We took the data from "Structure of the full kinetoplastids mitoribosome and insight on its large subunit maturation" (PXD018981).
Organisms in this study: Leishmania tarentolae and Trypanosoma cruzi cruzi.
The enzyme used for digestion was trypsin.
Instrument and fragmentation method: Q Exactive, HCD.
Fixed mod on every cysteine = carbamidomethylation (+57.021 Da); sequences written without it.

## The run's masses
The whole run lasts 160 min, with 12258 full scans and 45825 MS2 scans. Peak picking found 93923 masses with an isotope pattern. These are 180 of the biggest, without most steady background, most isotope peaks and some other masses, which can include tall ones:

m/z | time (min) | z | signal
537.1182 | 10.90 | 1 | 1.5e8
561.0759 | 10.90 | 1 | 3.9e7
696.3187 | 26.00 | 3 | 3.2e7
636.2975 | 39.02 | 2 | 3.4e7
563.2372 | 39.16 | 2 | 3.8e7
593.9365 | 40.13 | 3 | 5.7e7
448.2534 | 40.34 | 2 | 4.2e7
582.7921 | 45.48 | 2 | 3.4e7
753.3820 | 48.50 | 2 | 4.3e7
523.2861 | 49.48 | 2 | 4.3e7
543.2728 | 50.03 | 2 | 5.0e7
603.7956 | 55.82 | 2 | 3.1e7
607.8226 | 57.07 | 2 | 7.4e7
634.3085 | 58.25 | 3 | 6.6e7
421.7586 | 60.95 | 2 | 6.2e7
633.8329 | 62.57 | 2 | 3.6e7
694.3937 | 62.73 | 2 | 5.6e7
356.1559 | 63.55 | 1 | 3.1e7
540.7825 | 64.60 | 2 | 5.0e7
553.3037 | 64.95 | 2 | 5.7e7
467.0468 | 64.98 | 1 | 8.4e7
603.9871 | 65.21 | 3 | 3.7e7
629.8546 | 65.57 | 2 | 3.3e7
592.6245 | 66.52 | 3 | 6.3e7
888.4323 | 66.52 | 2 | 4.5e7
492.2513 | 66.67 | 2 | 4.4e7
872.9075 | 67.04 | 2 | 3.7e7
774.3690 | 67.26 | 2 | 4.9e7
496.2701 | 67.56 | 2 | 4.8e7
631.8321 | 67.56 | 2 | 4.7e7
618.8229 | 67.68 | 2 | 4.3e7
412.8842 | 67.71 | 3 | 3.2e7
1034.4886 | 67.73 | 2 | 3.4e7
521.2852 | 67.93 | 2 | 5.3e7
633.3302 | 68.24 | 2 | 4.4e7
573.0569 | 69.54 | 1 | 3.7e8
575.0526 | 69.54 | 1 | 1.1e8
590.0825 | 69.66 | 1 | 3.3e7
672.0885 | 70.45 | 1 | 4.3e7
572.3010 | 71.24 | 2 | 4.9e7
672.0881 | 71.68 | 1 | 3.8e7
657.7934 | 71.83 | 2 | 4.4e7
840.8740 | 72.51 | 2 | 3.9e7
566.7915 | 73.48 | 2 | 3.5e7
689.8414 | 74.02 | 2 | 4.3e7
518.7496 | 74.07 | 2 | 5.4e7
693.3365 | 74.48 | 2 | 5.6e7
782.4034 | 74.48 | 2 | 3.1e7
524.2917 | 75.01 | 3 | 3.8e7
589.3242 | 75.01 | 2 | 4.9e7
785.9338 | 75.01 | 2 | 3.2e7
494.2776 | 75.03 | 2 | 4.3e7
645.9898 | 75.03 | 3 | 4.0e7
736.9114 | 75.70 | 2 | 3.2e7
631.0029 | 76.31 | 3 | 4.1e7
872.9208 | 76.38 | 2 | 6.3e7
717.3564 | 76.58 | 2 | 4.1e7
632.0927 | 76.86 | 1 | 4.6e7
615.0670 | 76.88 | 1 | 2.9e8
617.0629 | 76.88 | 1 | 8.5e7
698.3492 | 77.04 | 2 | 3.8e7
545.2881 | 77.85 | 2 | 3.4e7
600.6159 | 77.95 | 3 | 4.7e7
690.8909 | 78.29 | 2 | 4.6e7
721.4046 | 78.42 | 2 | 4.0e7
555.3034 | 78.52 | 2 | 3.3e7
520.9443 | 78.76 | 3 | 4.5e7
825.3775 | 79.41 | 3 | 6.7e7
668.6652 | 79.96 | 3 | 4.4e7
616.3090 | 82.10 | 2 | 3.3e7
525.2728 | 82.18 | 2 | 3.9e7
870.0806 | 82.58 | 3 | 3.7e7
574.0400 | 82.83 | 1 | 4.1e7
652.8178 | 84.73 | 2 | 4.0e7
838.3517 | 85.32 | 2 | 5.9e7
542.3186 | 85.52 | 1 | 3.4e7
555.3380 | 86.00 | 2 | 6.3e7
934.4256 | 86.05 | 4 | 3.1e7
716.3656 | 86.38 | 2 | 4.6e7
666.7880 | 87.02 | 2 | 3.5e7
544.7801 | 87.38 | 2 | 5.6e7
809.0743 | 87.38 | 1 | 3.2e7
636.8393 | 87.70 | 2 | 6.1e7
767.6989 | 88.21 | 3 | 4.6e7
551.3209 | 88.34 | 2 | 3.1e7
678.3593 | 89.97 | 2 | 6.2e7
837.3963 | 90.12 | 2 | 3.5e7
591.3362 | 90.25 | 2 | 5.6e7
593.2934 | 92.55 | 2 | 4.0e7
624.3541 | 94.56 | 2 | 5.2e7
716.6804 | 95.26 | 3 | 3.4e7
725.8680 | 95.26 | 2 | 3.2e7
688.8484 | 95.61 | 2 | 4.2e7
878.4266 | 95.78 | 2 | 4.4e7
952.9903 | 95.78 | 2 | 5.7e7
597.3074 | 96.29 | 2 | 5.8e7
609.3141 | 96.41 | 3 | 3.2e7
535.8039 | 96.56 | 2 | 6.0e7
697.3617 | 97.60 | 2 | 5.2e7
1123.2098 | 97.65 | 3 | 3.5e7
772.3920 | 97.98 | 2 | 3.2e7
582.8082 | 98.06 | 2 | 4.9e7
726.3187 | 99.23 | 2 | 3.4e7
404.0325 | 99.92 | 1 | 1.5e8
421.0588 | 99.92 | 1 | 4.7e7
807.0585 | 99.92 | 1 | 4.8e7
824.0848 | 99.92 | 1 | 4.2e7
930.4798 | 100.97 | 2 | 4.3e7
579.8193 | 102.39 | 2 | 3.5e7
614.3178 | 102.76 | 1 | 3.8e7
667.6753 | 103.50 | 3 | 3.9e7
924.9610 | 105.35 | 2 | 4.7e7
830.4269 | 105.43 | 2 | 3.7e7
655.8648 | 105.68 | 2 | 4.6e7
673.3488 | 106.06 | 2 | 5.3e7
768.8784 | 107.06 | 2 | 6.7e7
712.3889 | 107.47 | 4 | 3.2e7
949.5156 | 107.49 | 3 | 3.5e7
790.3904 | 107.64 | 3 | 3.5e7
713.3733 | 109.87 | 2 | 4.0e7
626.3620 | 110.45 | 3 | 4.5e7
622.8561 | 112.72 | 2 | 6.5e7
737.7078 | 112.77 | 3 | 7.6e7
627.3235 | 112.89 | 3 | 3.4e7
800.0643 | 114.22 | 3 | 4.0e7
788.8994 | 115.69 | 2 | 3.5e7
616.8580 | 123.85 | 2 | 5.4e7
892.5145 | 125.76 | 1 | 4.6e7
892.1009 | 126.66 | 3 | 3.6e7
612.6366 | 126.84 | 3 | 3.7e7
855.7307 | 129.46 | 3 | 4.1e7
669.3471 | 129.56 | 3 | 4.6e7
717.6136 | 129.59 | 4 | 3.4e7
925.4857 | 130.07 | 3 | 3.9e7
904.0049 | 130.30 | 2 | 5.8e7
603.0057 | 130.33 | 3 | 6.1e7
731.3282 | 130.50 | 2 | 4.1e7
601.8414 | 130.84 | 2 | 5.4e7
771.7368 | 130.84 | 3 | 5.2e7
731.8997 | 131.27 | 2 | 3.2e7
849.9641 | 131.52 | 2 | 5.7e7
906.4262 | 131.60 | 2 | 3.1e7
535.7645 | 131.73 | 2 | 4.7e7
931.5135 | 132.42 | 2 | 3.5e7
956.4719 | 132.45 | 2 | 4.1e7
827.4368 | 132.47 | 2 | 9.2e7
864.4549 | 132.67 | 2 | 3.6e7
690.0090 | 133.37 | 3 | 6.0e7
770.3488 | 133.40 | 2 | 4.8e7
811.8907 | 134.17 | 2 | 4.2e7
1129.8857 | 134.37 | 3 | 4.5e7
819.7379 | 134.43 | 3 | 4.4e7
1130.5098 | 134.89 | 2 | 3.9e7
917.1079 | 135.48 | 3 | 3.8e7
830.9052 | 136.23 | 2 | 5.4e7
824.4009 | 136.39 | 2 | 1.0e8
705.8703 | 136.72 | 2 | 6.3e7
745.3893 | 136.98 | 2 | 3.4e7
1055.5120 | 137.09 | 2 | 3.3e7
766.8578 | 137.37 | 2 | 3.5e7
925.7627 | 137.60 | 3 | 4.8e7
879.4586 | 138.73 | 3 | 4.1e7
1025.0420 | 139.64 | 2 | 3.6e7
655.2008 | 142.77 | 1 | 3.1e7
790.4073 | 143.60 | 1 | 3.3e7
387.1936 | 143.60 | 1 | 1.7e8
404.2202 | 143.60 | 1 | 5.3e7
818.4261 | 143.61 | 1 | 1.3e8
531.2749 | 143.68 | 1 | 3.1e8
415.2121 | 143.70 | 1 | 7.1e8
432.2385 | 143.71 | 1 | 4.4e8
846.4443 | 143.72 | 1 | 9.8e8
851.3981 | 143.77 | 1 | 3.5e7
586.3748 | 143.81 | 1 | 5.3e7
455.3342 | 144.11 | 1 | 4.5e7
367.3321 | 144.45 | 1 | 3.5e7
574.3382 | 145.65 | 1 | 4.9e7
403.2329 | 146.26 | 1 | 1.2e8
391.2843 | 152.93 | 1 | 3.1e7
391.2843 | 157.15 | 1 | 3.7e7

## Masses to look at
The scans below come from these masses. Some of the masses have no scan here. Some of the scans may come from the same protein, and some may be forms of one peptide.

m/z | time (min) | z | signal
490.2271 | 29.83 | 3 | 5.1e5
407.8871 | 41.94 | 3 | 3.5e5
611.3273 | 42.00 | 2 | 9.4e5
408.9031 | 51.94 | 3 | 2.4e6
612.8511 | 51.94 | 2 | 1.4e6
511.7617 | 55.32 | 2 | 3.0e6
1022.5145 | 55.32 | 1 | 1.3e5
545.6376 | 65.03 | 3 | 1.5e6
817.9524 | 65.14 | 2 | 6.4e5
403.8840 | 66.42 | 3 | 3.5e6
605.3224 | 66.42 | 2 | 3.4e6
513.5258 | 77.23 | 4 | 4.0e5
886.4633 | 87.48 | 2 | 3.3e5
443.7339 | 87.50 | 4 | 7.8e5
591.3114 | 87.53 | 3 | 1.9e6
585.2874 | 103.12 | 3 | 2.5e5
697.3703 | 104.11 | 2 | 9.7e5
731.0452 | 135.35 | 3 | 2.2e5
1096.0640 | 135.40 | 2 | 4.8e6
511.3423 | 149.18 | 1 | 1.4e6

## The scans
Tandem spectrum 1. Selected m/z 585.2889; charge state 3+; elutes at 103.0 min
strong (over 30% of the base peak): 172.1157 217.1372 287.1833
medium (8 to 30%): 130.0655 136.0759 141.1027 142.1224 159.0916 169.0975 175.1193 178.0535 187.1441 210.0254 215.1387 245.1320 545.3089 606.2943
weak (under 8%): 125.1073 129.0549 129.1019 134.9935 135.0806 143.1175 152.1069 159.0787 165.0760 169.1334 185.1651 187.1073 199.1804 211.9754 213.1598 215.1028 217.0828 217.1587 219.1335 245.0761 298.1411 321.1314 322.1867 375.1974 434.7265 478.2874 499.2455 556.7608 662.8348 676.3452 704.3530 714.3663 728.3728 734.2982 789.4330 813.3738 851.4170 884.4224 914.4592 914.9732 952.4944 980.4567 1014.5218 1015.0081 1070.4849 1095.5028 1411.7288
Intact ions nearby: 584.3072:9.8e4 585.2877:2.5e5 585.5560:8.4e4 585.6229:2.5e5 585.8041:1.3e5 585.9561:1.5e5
Shortlist: no peptide assigned

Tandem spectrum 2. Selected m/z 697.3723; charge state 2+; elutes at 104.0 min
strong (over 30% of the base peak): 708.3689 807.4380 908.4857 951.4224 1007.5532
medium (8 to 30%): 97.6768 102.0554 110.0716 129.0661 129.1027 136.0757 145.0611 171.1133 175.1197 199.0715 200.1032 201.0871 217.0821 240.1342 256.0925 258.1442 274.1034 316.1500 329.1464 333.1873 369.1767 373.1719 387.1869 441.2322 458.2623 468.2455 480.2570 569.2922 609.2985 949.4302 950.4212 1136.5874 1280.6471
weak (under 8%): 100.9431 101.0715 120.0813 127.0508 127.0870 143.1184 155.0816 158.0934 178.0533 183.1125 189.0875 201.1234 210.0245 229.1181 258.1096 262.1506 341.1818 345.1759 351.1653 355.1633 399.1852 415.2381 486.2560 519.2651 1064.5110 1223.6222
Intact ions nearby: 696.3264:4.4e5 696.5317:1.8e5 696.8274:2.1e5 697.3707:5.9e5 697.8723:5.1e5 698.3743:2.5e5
Shortlist:
- LGSEVTVVEFASR (99%)
Protein: Dihydrolipoyl dehydrogenase (LtaPh_3235200, A0A640KRD1)
Fragment annotation:
imm(E): 102.0554
imm(F): 120.0813
int GS-18: 127.0508
a2: 143.1184
int GS: 145.0611
y1-17: 158.0934
b2: 171.1133
y1: 175.1197
int VT-18: 183.1125
int SE-28: 189.0875
int SE-18: 199.0715
int VT: 201.1234
int SE: 217.0821
int EV: 229.1181
b3-18: 240.1342
int GSE-18: 256.0925
b3: 258.1442
y2: 262.1506
int GSE: 274.1034
int SEV: 316.1500
y3: 333.1873
b4-18: 369.1767
int GSEV: 373.1719
b4: 387.1869
a5: 458.2623
b5-18: 468.2455
y4: 480.2570
b5: 486.2560
b6-18: 569.2922
y5: 609.2985
y6: 708.3689
y7: 807.4380
y8: 908.4857
y9: 1007.5532
y10: 1136.5874
y11: 1223.6222
y12: 1280.6471

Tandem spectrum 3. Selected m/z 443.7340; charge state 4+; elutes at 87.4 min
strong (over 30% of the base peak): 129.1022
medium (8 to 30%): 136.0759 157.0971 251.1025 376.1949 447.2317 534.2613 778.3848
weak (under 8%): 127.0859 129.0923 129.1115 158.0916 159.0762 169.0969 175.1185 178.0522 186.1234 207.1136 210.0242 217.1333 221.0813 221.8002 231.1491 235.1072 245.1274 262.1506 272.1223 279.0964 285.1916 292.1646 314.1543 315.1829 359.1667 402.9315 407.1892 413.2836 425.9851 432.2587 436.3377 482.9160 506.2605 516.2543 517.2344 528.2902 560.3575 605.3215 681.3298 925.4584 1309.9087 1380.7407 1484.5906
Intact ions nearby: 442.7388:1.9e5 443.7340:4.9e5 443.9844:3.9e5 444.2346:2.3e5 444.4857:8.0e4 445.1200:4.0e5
Shortlist:
- GVDYKVGKFPFSANSR (99%)
Protein: Dihydrolipoyl dehydrogenase (LtaPh_3235200, A0A640KRD1)
Fragment annotation:
a2: 129.1022
imm(Y): 136.0759
b2: 157.0971
y1-17: 158.0916
int SA: 159.0762
y1: 175.1185
int GK: 186.1234
int FS-28: 207.1136
int FS: 235.1072
y2-17: 245.1274
int DY-28: 251.1025
y2: 262.1506
b3: 272.1223
int DY: 279.0964
int KVG: 285.1916
int YK: 292.1646
y3-17: 359.1667
y3: 376.1949
int DYK: 407.1892
int KVGK: 413.2836
int VGKF: 432.2587
y4: 447.2317
int VDYK: 506.2605
y5-18: 516.2543
y5-17: 517.2344
y5: 534.2613
y11(2+): 605.3215
y6: 681.3298
y7: 778.3848
y8: 925.4584

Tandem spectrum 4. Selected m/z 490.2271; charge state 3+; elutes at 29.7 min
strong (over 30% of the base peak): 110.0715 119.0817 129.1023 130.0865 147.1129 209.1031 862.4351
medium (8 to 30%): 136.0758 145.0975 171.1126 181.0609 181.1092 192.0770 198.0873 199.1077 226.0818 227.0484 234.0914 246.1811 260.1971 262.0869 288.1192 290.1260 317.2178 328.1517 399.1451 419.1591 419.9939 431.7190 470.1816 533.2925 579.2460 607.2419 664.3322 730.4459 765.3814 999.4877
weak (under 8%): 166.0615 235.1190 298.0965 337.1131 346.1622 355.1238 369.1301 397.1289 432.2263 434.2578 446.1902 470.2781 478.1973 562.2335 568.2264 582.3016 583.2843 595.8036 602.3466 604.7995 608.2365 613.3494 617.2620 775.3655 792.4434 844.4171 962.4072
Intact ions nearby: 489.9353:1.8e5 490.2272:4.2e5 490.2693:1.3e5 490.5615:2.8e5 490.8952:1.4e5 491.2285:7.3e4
Shortlist:
- TCHAHPTMSEAVK (99%)
Protein: Dihydrolipoyl dehydrogenase (LtaPh_3235200, A0A640KRD1)
Fragment annotation:
imm(H): 110.0715
y1-18: 129.1023
y1-17: 130.0865
y1: 147.1129
int AV: 171.1126
int HA-28: 181.1092
int PT: 199.1077
int HA: 209.1031
a2: 234.0914
int HP: 235.1190
y2: 246.1811
b2: 262.0869
int SEA: 288.1192
int CH: 298.0965
y3: 317.2178
int HAH: 346.1622
b3: 399.1451
int MSEA: 419.1591
y8(2+): 431.7190
b4: 470.1816
y5: 533.2925
a5: 579.2460
b5: 607.2419
int PTMSEA: 617.2620
y6: 664.3322
y7: 765.3814
y8-18: 844.4171
y8: 862.4351
y9: 999.4877

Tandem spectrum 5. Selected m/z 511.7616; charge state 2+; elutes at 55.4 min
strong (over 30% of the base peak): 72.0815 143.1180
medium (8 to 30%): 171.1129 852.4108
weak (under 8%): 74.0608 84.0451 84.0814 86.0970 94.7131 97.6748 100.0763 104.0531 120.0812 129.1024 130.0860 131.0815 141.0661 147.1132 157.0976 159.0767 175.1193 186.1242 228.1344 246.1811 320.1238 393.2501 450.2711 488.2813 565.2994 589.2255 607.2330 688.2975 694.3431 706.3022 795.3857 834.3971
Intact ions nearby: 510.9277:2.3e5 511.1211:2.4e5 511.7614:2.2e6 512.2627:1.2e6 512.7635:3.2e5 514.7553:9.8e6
Shortlist:
- AVGTEDGFVK (99%)
Protein: Dihydrolipoyl dehydrogenase (LtaPh_3235200, A0A640KRD1)
Fragment annotation:
imm(V): 72.0815
imm(T): 74.0608
imm(E-18): 84.0451
imm(K-17): 84.0814
imm(F): 120.0812
y1-18: 129.1024
y1-17: 130.0860
int GT-28: 131.0815
int GT-18: 141.0661
a2: 143.1180
y1: 147.1132
int VG: 157.0976
int GT: 159.0767
b2: 171.1129
b3: 228.1344
y2: 246.1811
int DGF: 320.1238
y3: 393.2501
y4: 450.2711
y5: 565.2994
y6: 694.3431
y7: 795.3857
y8-18: 834.3971
y8: 852.4108

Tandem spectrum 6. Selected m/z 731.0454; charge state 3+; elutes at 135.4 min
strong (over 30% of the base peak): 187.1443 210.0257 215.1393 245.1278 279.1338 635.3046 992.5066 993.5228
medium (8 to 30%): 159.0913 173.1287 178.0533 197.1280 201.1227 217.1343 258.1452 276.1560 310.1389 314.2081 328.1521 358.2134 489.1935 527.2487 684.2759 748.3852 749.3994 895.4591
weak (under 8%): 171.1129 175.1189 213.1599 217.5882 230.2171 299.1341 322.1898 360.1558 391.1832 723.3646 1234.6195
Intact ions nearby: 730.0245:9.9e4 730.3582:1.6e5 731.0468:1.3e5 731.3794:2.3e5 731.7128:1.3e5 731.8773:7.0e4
Shortlist:
- TIVATGSEPTELPFLPFDEK (90%)
Protein: Dihydrolipoyl dehydrogenase (LtaPh_3235200, A0A640KRD1)
Fragment annotation:
int VA: 171.1129
a2: 187.1443
b2-18: 197.1280
int IV: 213.1599
b2: 215.1393
int PF-28: 217.1343
int PF: 245.1278
y2-18: 258.1452
y2: 276.1560
int EPT-18: 310.1389
b3: 314.2081
int EPT: 328.1521
int LPF: 358.2134
int PFD: 360.1558
y3: 391.1832
y5: 635.3046
y6: 748.3852
y7: 895.4591
y8: 992.5066

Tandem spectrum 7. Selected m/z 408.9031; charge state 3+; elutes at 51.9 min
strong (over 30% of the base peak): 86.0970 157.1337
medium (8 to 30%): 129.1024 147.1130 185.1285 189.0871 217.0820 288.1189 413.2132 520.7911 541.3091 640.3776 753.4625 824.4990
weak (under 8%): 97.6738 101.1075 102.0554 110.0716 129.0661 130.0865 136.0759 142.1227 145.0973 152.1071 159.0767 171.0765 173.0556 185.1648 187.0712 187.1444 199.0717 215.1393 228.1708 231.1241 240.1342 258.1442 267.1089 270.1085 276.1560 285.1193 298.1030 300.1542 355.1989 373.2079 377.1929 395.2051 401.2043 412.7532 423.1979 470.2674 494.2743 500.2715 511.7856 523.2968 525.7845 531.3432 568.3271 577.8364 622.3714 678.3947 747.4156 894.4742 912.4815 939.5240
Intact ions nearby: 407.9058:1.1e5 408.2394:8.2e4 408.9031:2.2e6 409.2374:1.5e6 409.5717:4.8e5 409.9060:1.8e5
Shortlist:
- ALTDALVKHEK (99%)
Protein: Dihydrolipoyl dehydrogenase (LtaPh_3235200, A0A640KRD1)
Fragment annotation:
imm(L/I): 86.0970
imm(K): 101.1075
imm(E): 102.0554
imm(H): 110.0716
y1-18: 129.1024
y1-17: 130.0865
y1: 147.1130
a2: 157.1337
int DA-28: 159.0767
b2: 185.1285
int DA: 187.0712
int LT-28: 187.1444
int TD-28: 189.0871
int TD-18: 199.0717
int LT: 215.1393
int TD: 217.0820
int VK: 228.1708
y2-18: 258.1442
int HE: 267.1089
int TDA-18: 270.1085
y2: 276.1560
int TDA: 288.1189
int DAL: 300.1542
a4: 373.2079
y3-18: 395.2051
b4: 401.2043
y7(2+): 412.7532
y3: 413.2132
y8(2+): 470.2674
int VKHE: 494.2743
y9-18(2+): 511.7856
y9(2+): 520.7911
y4-18: 523.2968
y4: 541.3091
y10-18(2+): 568.3271
y5-18: 622.3714
y5: 640.3776
y6: 753.4625
y7: 824.4990
y8: 939.5240

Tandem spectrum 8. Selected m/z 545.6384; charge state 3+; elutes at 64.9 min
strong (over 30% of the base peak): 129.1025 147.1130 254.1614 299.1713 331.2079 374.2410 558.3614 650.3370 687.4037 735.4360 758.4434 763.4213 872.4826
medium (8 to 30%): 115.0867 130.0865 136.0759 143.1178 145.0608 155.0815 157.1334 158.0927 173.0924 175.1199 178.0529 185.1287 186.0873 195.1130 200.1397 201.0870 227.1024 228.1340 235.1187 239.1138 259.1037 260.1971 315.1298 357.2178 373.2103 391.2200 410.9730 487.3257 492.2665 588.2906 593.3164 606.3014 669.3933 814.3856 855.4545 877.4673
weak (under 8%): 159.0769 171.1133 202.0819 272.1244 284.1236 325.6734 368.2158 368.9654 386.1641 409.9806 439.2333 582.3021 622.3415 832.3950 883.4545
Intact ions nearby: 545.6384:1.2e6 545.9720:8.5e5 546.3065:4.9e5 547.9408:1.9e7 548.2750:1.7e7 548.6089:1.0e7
Shortlist:
- RPHTTGLNAEAINLK (99%)
Protein: Dihydrolipoyl dehydrogenase (LtaPh_3235200, A0A640KRD1)
Fragment annotation:
y1-18: 129.1025
y1-17: 130.0865
int GL-28: 143.1178
y1: 147.1130
int AI-28: 157.1334
int NA-28: 158.0927
int TG: 159.0769
int GL: 171.1133
int AE-28: 173.0924
int AI: 185.1287
int NA: 186.0873
int LN-28: 200.1397
int AE: 201.0870
int LN: 228.1340
int PH: 235.1187
int HT: 239.1138
b2: 254.1614
y2: 260.1971
int AEA: 272.1244
int LNA: 299.1713
int NAE: 315.1298
b6(2+): 325.6734
y3-17: 357.2178
b3-18: 373.2103
y3: 374.2410
int NAEA: 386.1641
b3: 391.2200
b8(2+): 439.2333
y4: 487.3257
b4: 492.2665
y5: 558.3614
b5: 593.3164
a6: 622.3415
b6: 650.3370
y6-18: 669.3933
y6: 687.4037
y7: 758.4434
b7: 763.4213
y8-17: 855.4545
y8: 872.4826
b8: 877.4673

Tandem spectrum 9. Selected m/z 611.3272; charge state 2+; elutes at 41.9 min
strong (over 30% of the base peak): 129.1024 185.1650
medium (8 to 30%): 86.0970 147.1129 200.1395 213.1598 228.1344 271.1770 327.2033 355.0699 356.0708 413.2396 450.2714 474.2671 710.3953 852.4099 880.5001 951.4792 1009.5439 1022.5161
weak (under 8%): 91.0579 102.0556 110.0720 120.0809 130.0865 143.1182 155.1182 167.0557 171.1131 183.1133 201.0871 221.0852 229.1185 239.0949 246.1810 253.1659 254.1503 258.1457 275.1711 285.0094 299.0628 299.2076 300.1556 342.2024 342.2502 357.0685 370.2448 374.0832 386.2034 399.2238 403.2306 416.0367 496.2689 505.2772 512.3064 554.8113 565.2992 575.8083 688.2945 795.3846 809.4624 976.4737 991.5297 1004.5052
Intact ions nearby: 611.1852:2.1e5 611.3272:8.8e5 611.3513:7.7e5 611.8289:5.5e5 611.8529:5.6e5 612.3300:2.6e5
Compared with scan 5, the neutral mass is about 199.13 Da heavier. The peaks in common include scan 5's y1, y2, y4, y5, y7 and y8. Moved by the same mass: scan 5's b2 to 370.2448 (b4 here).
Shortlist:
- AKAVGTEDGFVK (99%)
Protein: Dihydrolipoyl dehydrogenase (LtaPh_3235200, A0A640KRD1)
Fragment annotation:
imm(E): 102.0556
imm(F): 120.0809
y1-18: 129.1024
y1-17: 130.0865
y1: 147.1129
b2-17: 183.1133
b2: 200.1395
int AVG: 228.1344
y2: 246.1810
b3-18: 253.1659
b3-17: 254.1503
int VGT: 258.1457
b3: 271.1770
int KAV: 299.2076
a4: 342.2502
b4: 370.2448
y4: 450.2714
y5: 565.2992
y11(2+): 575.8083
y7: 795.3846
y8: 852.4099
y9: 951.4792
b10: 976.4737
y10-18: 1004.5052
y10: 1022.5161

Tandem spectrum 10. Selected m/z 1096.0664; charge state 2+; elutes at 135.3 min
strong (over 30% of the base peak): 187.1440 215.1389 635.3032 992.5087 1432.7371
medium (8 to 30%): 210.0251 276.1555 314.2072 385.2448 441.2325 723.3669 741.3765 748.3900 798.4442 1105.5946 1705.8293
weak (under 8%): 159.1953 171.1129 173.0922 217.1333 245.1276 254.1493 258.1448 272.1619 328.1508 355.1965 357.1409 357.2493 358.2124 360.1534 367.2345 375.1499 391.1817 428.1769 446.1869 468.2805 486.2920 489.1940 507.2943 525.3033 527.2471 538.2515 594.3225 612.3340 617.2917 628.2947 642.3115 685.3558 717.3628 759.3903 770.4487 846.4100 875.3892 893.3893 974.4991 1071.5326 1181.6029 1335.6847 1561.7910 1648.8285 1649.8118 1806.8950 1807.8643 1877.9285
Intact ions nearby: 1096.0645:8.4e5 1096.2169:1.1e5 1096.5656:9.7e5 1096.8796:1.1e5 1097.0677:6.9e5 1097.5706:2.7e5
The same neutral mass as scan 6, in a different charge state and at about the same time. Recurring here: scan 6's b2, b3, y2, y3, y5, y6 and y8.
Shortlist:
- TIVATGSEPTELPFLPFDEK (99%)
Protein: Dihydrolipoyl dehydrogenase (LtaPh_3235200, A0A640KRD1)
Fragment annotation:
int VA: 171.1129
int AT: 173.0922
a2: 187.1440
b2: 215.1389
int PF-28: 217.1333
int PF: 245.1276
int VAT-18: 254.1493
y2-18: 258.1448
int VAT: 272.1619
y2: 276.1555
b3: 314.2072
int EPT: 328.1508
a4: 357.2493
int LPF: 358.2124
int PFD: 360.1534
b4-18: 367.2345
int TGSE: 375.1499
b4: 385.2448
y3: 391.1817
int PTEL: 441.2325
b5-18: 468.2805
b5: 486.2920
b6-18: 525.3033
y4: 538.2515
b7-18: 612.3340
y5-18: 617.2917
y5: 635.3032
int PTELPF: 685.3558
int PFLPFD: 717.3628
b8-18: 741.3765
y6: 748.3900
b8: 759.3903
y8-18: 974.4991
y8: 992.5087
y9: 1105.5946
b12-18: 1181.6029
y11: 1335.6847
y12: 1432.7371
y13: 1561.7910
y15: 1705.8293
y16: 1806.8950
y17: 1877.9285

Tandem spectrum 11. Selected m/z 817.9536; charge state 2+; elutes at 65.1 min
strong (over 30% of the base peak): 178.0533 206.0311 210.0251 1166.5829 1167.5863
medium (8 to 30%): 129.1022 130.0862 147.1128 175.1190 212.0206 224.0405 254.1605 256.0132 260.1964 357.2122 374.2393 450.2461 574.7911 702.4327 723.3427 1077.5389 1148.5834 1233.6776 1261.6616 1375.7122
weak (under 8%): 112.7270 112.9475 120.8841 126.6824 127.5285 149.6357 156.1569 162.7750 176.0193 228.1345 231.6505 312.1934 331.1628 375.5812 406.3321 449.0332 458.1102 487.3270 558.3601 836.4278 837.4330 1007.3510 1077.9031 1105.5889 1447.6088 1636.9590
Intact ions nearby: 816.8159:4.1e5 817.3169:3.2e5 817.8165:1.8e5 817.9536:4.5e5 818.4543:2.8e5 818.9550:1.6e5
Same neutral mass as scan 8, in a different charge state and at about the same time. Recurring here: that scan's b2, y1, y2, y3, y4 and y5.
Shortlist:
- RPHTTGLNAEAINLK (90%)
Protein: Dihydrolipoyl dehydrogenase (LtaPh_3235200, A0A640KRD1)
Fragment annotation:
y1-18: 129.1022
y1-17: 130.0862
y1: 147.1128
b2: 254.1605
y2: 260.1964
y3-17: 357.2122
y3: 374.2393
y4: 487.3270
y5: 558.3601
b11(2+): 574.7911
b10: 1077.5389
b11: 1148.5834
b12: 1261.6616
b13: 1375.7122

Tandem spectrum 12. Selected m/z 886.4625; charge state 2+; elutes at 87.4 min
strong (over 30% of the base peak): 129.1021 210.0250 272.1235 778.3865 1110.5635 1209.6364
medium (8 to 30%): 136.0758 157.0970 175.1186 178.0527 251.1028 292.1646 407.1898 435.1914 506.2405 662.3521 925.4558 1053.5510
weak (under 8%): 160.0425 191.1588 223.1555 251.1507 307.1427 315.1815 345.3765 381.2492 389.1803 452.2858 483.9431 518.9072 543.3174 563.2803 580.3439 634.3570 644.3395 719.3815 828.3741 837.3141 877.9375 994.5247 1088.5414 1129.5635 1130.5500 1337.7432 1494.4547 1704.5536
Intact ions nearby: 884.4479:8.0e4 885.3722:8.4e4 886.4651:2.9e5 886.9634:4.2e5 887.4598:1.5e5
Same neutral mass as scan 3, at another charge and at about the same time. The peaks in common include that scan's b2, b3, y1, y7 and y8.
Shortlist:
- GVDYKVGKFPFSANSR (99%)
Protein: Dihydrolipoyl dehydrogenase (LtaPh_3235200, A0A640KRD1)
Fragment annotation:
a2: 129.1021
imm(Y): 136.0758
b2: 157.0970
y1: 175.1186
b3: 272.1235
int YK: 292.1646
a4: 407.1898
b4: 435.1914
b5: 563.2803
a6: 634.3570
b6-18: 644.3395
b6: 662.3521
b7: 719.3815
y7: 778.3865
precursor-17(2+): 877.9375
y8: 925.4558
b9: 994.5247
y9: 1053.5510
y10: 1110.5635
y11: 1209.6364
y12: 1337.7432

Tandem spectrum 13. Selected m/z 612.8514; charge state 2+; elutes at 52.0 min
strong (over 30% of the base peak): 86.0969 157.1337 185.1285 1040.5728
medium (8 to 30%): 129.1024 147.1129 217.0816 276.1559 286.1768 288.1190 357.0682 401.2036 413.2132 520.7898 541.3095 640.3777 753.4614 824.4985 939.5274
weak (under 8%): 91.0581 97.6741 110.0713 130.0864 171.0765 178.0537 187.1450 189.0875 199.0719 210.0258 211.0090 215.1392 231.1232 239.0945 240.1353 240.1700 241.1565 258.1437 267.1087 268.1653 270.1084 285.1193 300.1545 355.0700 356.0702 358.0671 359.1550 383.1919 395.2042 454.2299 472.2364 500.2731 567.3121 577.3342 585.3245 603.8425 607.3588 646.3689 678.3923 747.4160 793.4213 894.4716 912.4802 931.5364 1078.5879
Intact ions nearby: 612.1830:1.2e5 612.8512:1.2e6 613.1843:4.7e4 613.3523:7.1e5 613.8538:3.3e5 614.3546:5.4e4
Same neutral mass as scan 7, in a different charge state and at about the same time. Recurring here: that scan's y2, y3, y4, y5, y6, y7, y8 and y9(2+).
Shortlist:
- ALTDALVKHEK (99%)
Protein: Dihydrolipoyl dehydrogenase (LtaPh_3235200, A0A640KRD1)
Fragment annotation:
imm(L/I): 86.0969
imm(H): 110.0713
y1-18: 129.1024
y1-17: 130.0864
y1: 147.1129
a2: 157.1337
b2: 185.1285
int LT-28: 187.1450
int TD-28: 189.0875
int TD-18: 199.0719
int LT: 215.1392
int TD: 217.0816
y2-18: 258.1437
int HE: 267.1087
b3-18: 268.1653
int TDA-18: 270.1084
y2: 276.1559
b3: 286.1768
int TDA: 288.1190
int DAL: 300.1545
b4-18: 383.1919
y3-18: 395.2042
b4: 401.2036
y3: 413.2132
b5-18: 454.2299
b5: 472.2364
y9(2+): 520.7898
y4: 541.3095
b6-18: 567.3121
y10(2+): 577.3342
b6: 585.3245
precursor-18(2+): 603.8425
y5: 640.3777
y6: 753.4614
y7: 824.4985
b9-18: 931.5364
y8: 939.5274
y9: 1040.5728
b10: 1078.5879

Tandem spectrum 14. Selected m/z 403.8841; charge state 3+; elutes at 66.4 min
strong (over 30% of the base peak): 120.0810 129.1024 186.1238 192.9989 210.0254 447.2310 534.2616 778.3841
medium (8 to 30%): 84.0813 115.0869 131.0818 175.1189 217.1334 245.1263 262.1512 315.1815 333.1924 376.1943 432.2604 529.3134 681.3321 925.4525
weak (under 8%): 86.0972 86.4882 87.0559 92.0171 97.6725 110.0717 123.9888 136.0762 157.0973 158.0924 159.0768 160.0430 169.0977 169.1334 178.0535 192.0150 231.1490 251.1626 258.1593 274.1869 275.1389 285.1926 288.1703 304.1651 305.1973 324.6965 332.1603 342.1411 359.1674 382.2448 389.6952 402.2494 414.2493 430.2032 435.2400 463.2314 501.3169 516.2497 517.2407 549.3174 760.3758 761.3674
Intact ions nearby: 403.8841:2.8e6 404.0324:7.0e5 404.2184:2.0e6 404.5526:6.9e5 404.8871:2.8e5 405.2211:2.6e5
Compared with scan 3, this peptide measures about 562.28 Da lighter. Shared peaks include that scan's y1, y2, y3, y4, y5, y6, y7 and y8.
Shortlist:
- VGKFPFSANSR (99%)
Protein: Dihydrolipoyl dehydrogenase (LtaPh_3235200, A0A640KRD1)
Fragment annotation:
imm(K-17): 84.0813
imm(N): 87.0559
imm(F): 120.0810
a2: 129.1024
int SA-28: 131.0818
b2: 157.0973
y1-17: 158.0924
int SA: 159.0768
y1: 175.1189
int GK: 186.1238
y2-17: 245.1263
y2: 262.1512
b3: 285.1926
y6-18(2+): 332.1603
int GKF: 333.1924
y3-17: 359.1674
y3: 376.1943
y7(2+): 389.6952
b4-18: 414.2493
y4-17: 430.2032
b4: 432.2604
y4: 447.2310
y8(2+): 463.2314
a5: 501.3169
y5-18: 516.2497
y5-17: 517.2407
b5: 529.3134
y5: 534.2616
y6: 681.3321
y7-18: 760.3758
y7: 778.3841
y8: 925.4525

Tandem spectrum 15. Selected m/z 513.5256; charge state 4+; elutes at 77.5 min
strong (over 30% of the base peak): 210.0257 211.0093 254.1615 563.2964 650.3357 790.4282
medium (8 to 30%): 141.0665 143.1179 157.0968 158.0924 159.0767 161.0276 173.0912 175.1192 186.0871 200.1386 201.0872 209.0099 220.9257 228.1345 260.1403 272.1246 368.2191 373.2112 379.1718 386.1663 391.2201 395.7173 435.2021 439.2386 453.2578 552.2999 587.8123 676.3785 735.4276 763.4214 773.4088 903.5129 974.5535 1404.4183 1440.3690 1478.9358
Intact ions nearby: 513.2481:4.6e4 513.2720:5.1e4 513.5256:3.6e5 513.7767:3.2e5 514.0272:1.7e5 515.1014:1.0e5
Against scan 8, the neutral mass is about 416.18 Da heavier. The peaks in common include scan 8's b2, b3, b6, b7 and b8(2+). Moved by the same mass: scan 8's y1 to 563.2964 (y4 here), y2 to 676.3785 (y5 here), y3 to 790.4282 (y6 here), y4 to 903.5129 (y7 here), y5 to 974.5535 (y8 here).
Shortlist:
- RPHTTGLNAEAINLKMER (99%)
Protein: Dihydrolipoyl dehydrogenase (LtaPh_3235200, A0A640KRD1)
Fragment annotation:
int TG-18: 141.0665
y1-17: 158.0924
int TG: 159.0767
int AE-28: 173.0912
y1: 175.1192
int NA: 186.0871
int LN-28: 200.1386
int AE: 201.0872
int LN: 228.1345
b2: 254.1615
int AEA: 272.1246
b3-18: 373.2112
int NAEA: 386.1663
b3: 391.2201
y6(2+): 395.7173
y3: 435.2021
b8(2+): 439.2386
y9(2+): 552.2999
y4: 563.2964
y10(2+): 587.8123
b6: 650.3357
y5: 676.3785
a7: 735.4276
b7: 763.4214
y6-17: 773.4088
y6: 790.4282
y7: 903.5129
y8: 974.5535

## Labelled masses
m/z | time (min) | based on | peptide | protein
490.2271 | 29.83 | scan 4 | TCHAHPTMSEAVK | Dihydrolipoyl dehydrogenase (A0A640KRD1)
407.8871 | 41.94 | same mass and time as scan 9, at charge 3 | AKAVGTEDGFVK | Dihydrolipoyl dehydrogenase (A0A640KRD1)
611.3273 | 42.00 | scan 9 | AKAVGTEDGFVK | Dihydrolipoyl dehydrogenase (A0A640KRD1)
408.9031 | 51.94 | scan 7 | ALTDALVKHEK | Dihydrolipoyl dehydrogenase (A0A640KRD1)
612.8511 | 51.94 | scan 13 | ALTDALVKHEK | Dihydrolipoyl dehydrogenase (A0A640KRD1)
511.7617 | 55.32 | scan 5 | AVGTEDGFVK | Dihydrolipoyl dehydrogenase (A0A640KRD1)
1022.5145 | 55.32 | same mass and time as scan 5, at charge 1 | AVGTEDGFVK | Dihydrolipoyl dehydrogenase (A0A640KRD1)
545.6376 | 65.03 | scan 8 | RPHTTGLNAEAINLK | Dihydrolipoyl dehydrogenase (A0A640KRD1)
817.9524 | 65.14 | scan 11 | RPHTTGLNAEAINLK | Dihydrolipoyl dehydrogenase (A0A640KRD1)
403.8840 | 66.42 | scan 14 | VGKFPFSANSR | Dihydrolipoyl dehydrogenase (A0A640KRD1)
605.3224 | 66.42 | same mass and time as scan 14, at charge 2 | VGKFPFSANSR | Dihydrolipoyl dehydrogenase (A0A640KRD1)
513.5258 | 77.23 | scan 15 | RPHTTGLNAEAINLKMER | Dihydrolipoyl dehydrogenase (A0A640KRD1)
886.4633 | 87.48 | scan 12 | GVDYKVGKFPFSANSR | Dihydrolipoyl dehydrogenase (A0A640KRD1)
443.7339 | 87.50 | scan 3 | GVDYKVGKFPFSANSR | Dihydrolipoyl dehydrogenase (A0A640KRD1)
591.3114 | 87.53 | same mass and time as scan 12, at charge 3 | GVDYKVGKFPFSANSR | Dihydrolipoyl dehydrogenase (A0A640KRD1)
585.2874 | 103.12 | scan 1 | unknown | -
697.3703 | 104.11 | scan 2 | LGSEVTVVEFASR | Dihydrolipoyl dehydrogenase (A0A640KRD1)
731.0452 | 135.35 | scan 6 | TIVATGSEPTELPFLPFDEK | Dihydrolipoyl dehydrogenase (A0A640KRD1)
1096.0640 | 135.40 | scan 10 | TIVATGSEPTELPFLPFDEK | Dihydrolipoyl dehydrogenase (A0A640KRD1)
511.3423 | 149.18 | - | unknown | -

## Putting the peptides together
- Scans 2, 3, 4, 5, 6, 7, 8, 9, 10, 11, 12, 13, 14 and 15: 10 peptides of Dihydrolipoyl dehydrogenase (LtaPh_3235200, A0A640KRD1). These scans cover residues 149-168, 205-217, 229-239, 284-301, 381-408 and 451-463 of its 476 residues.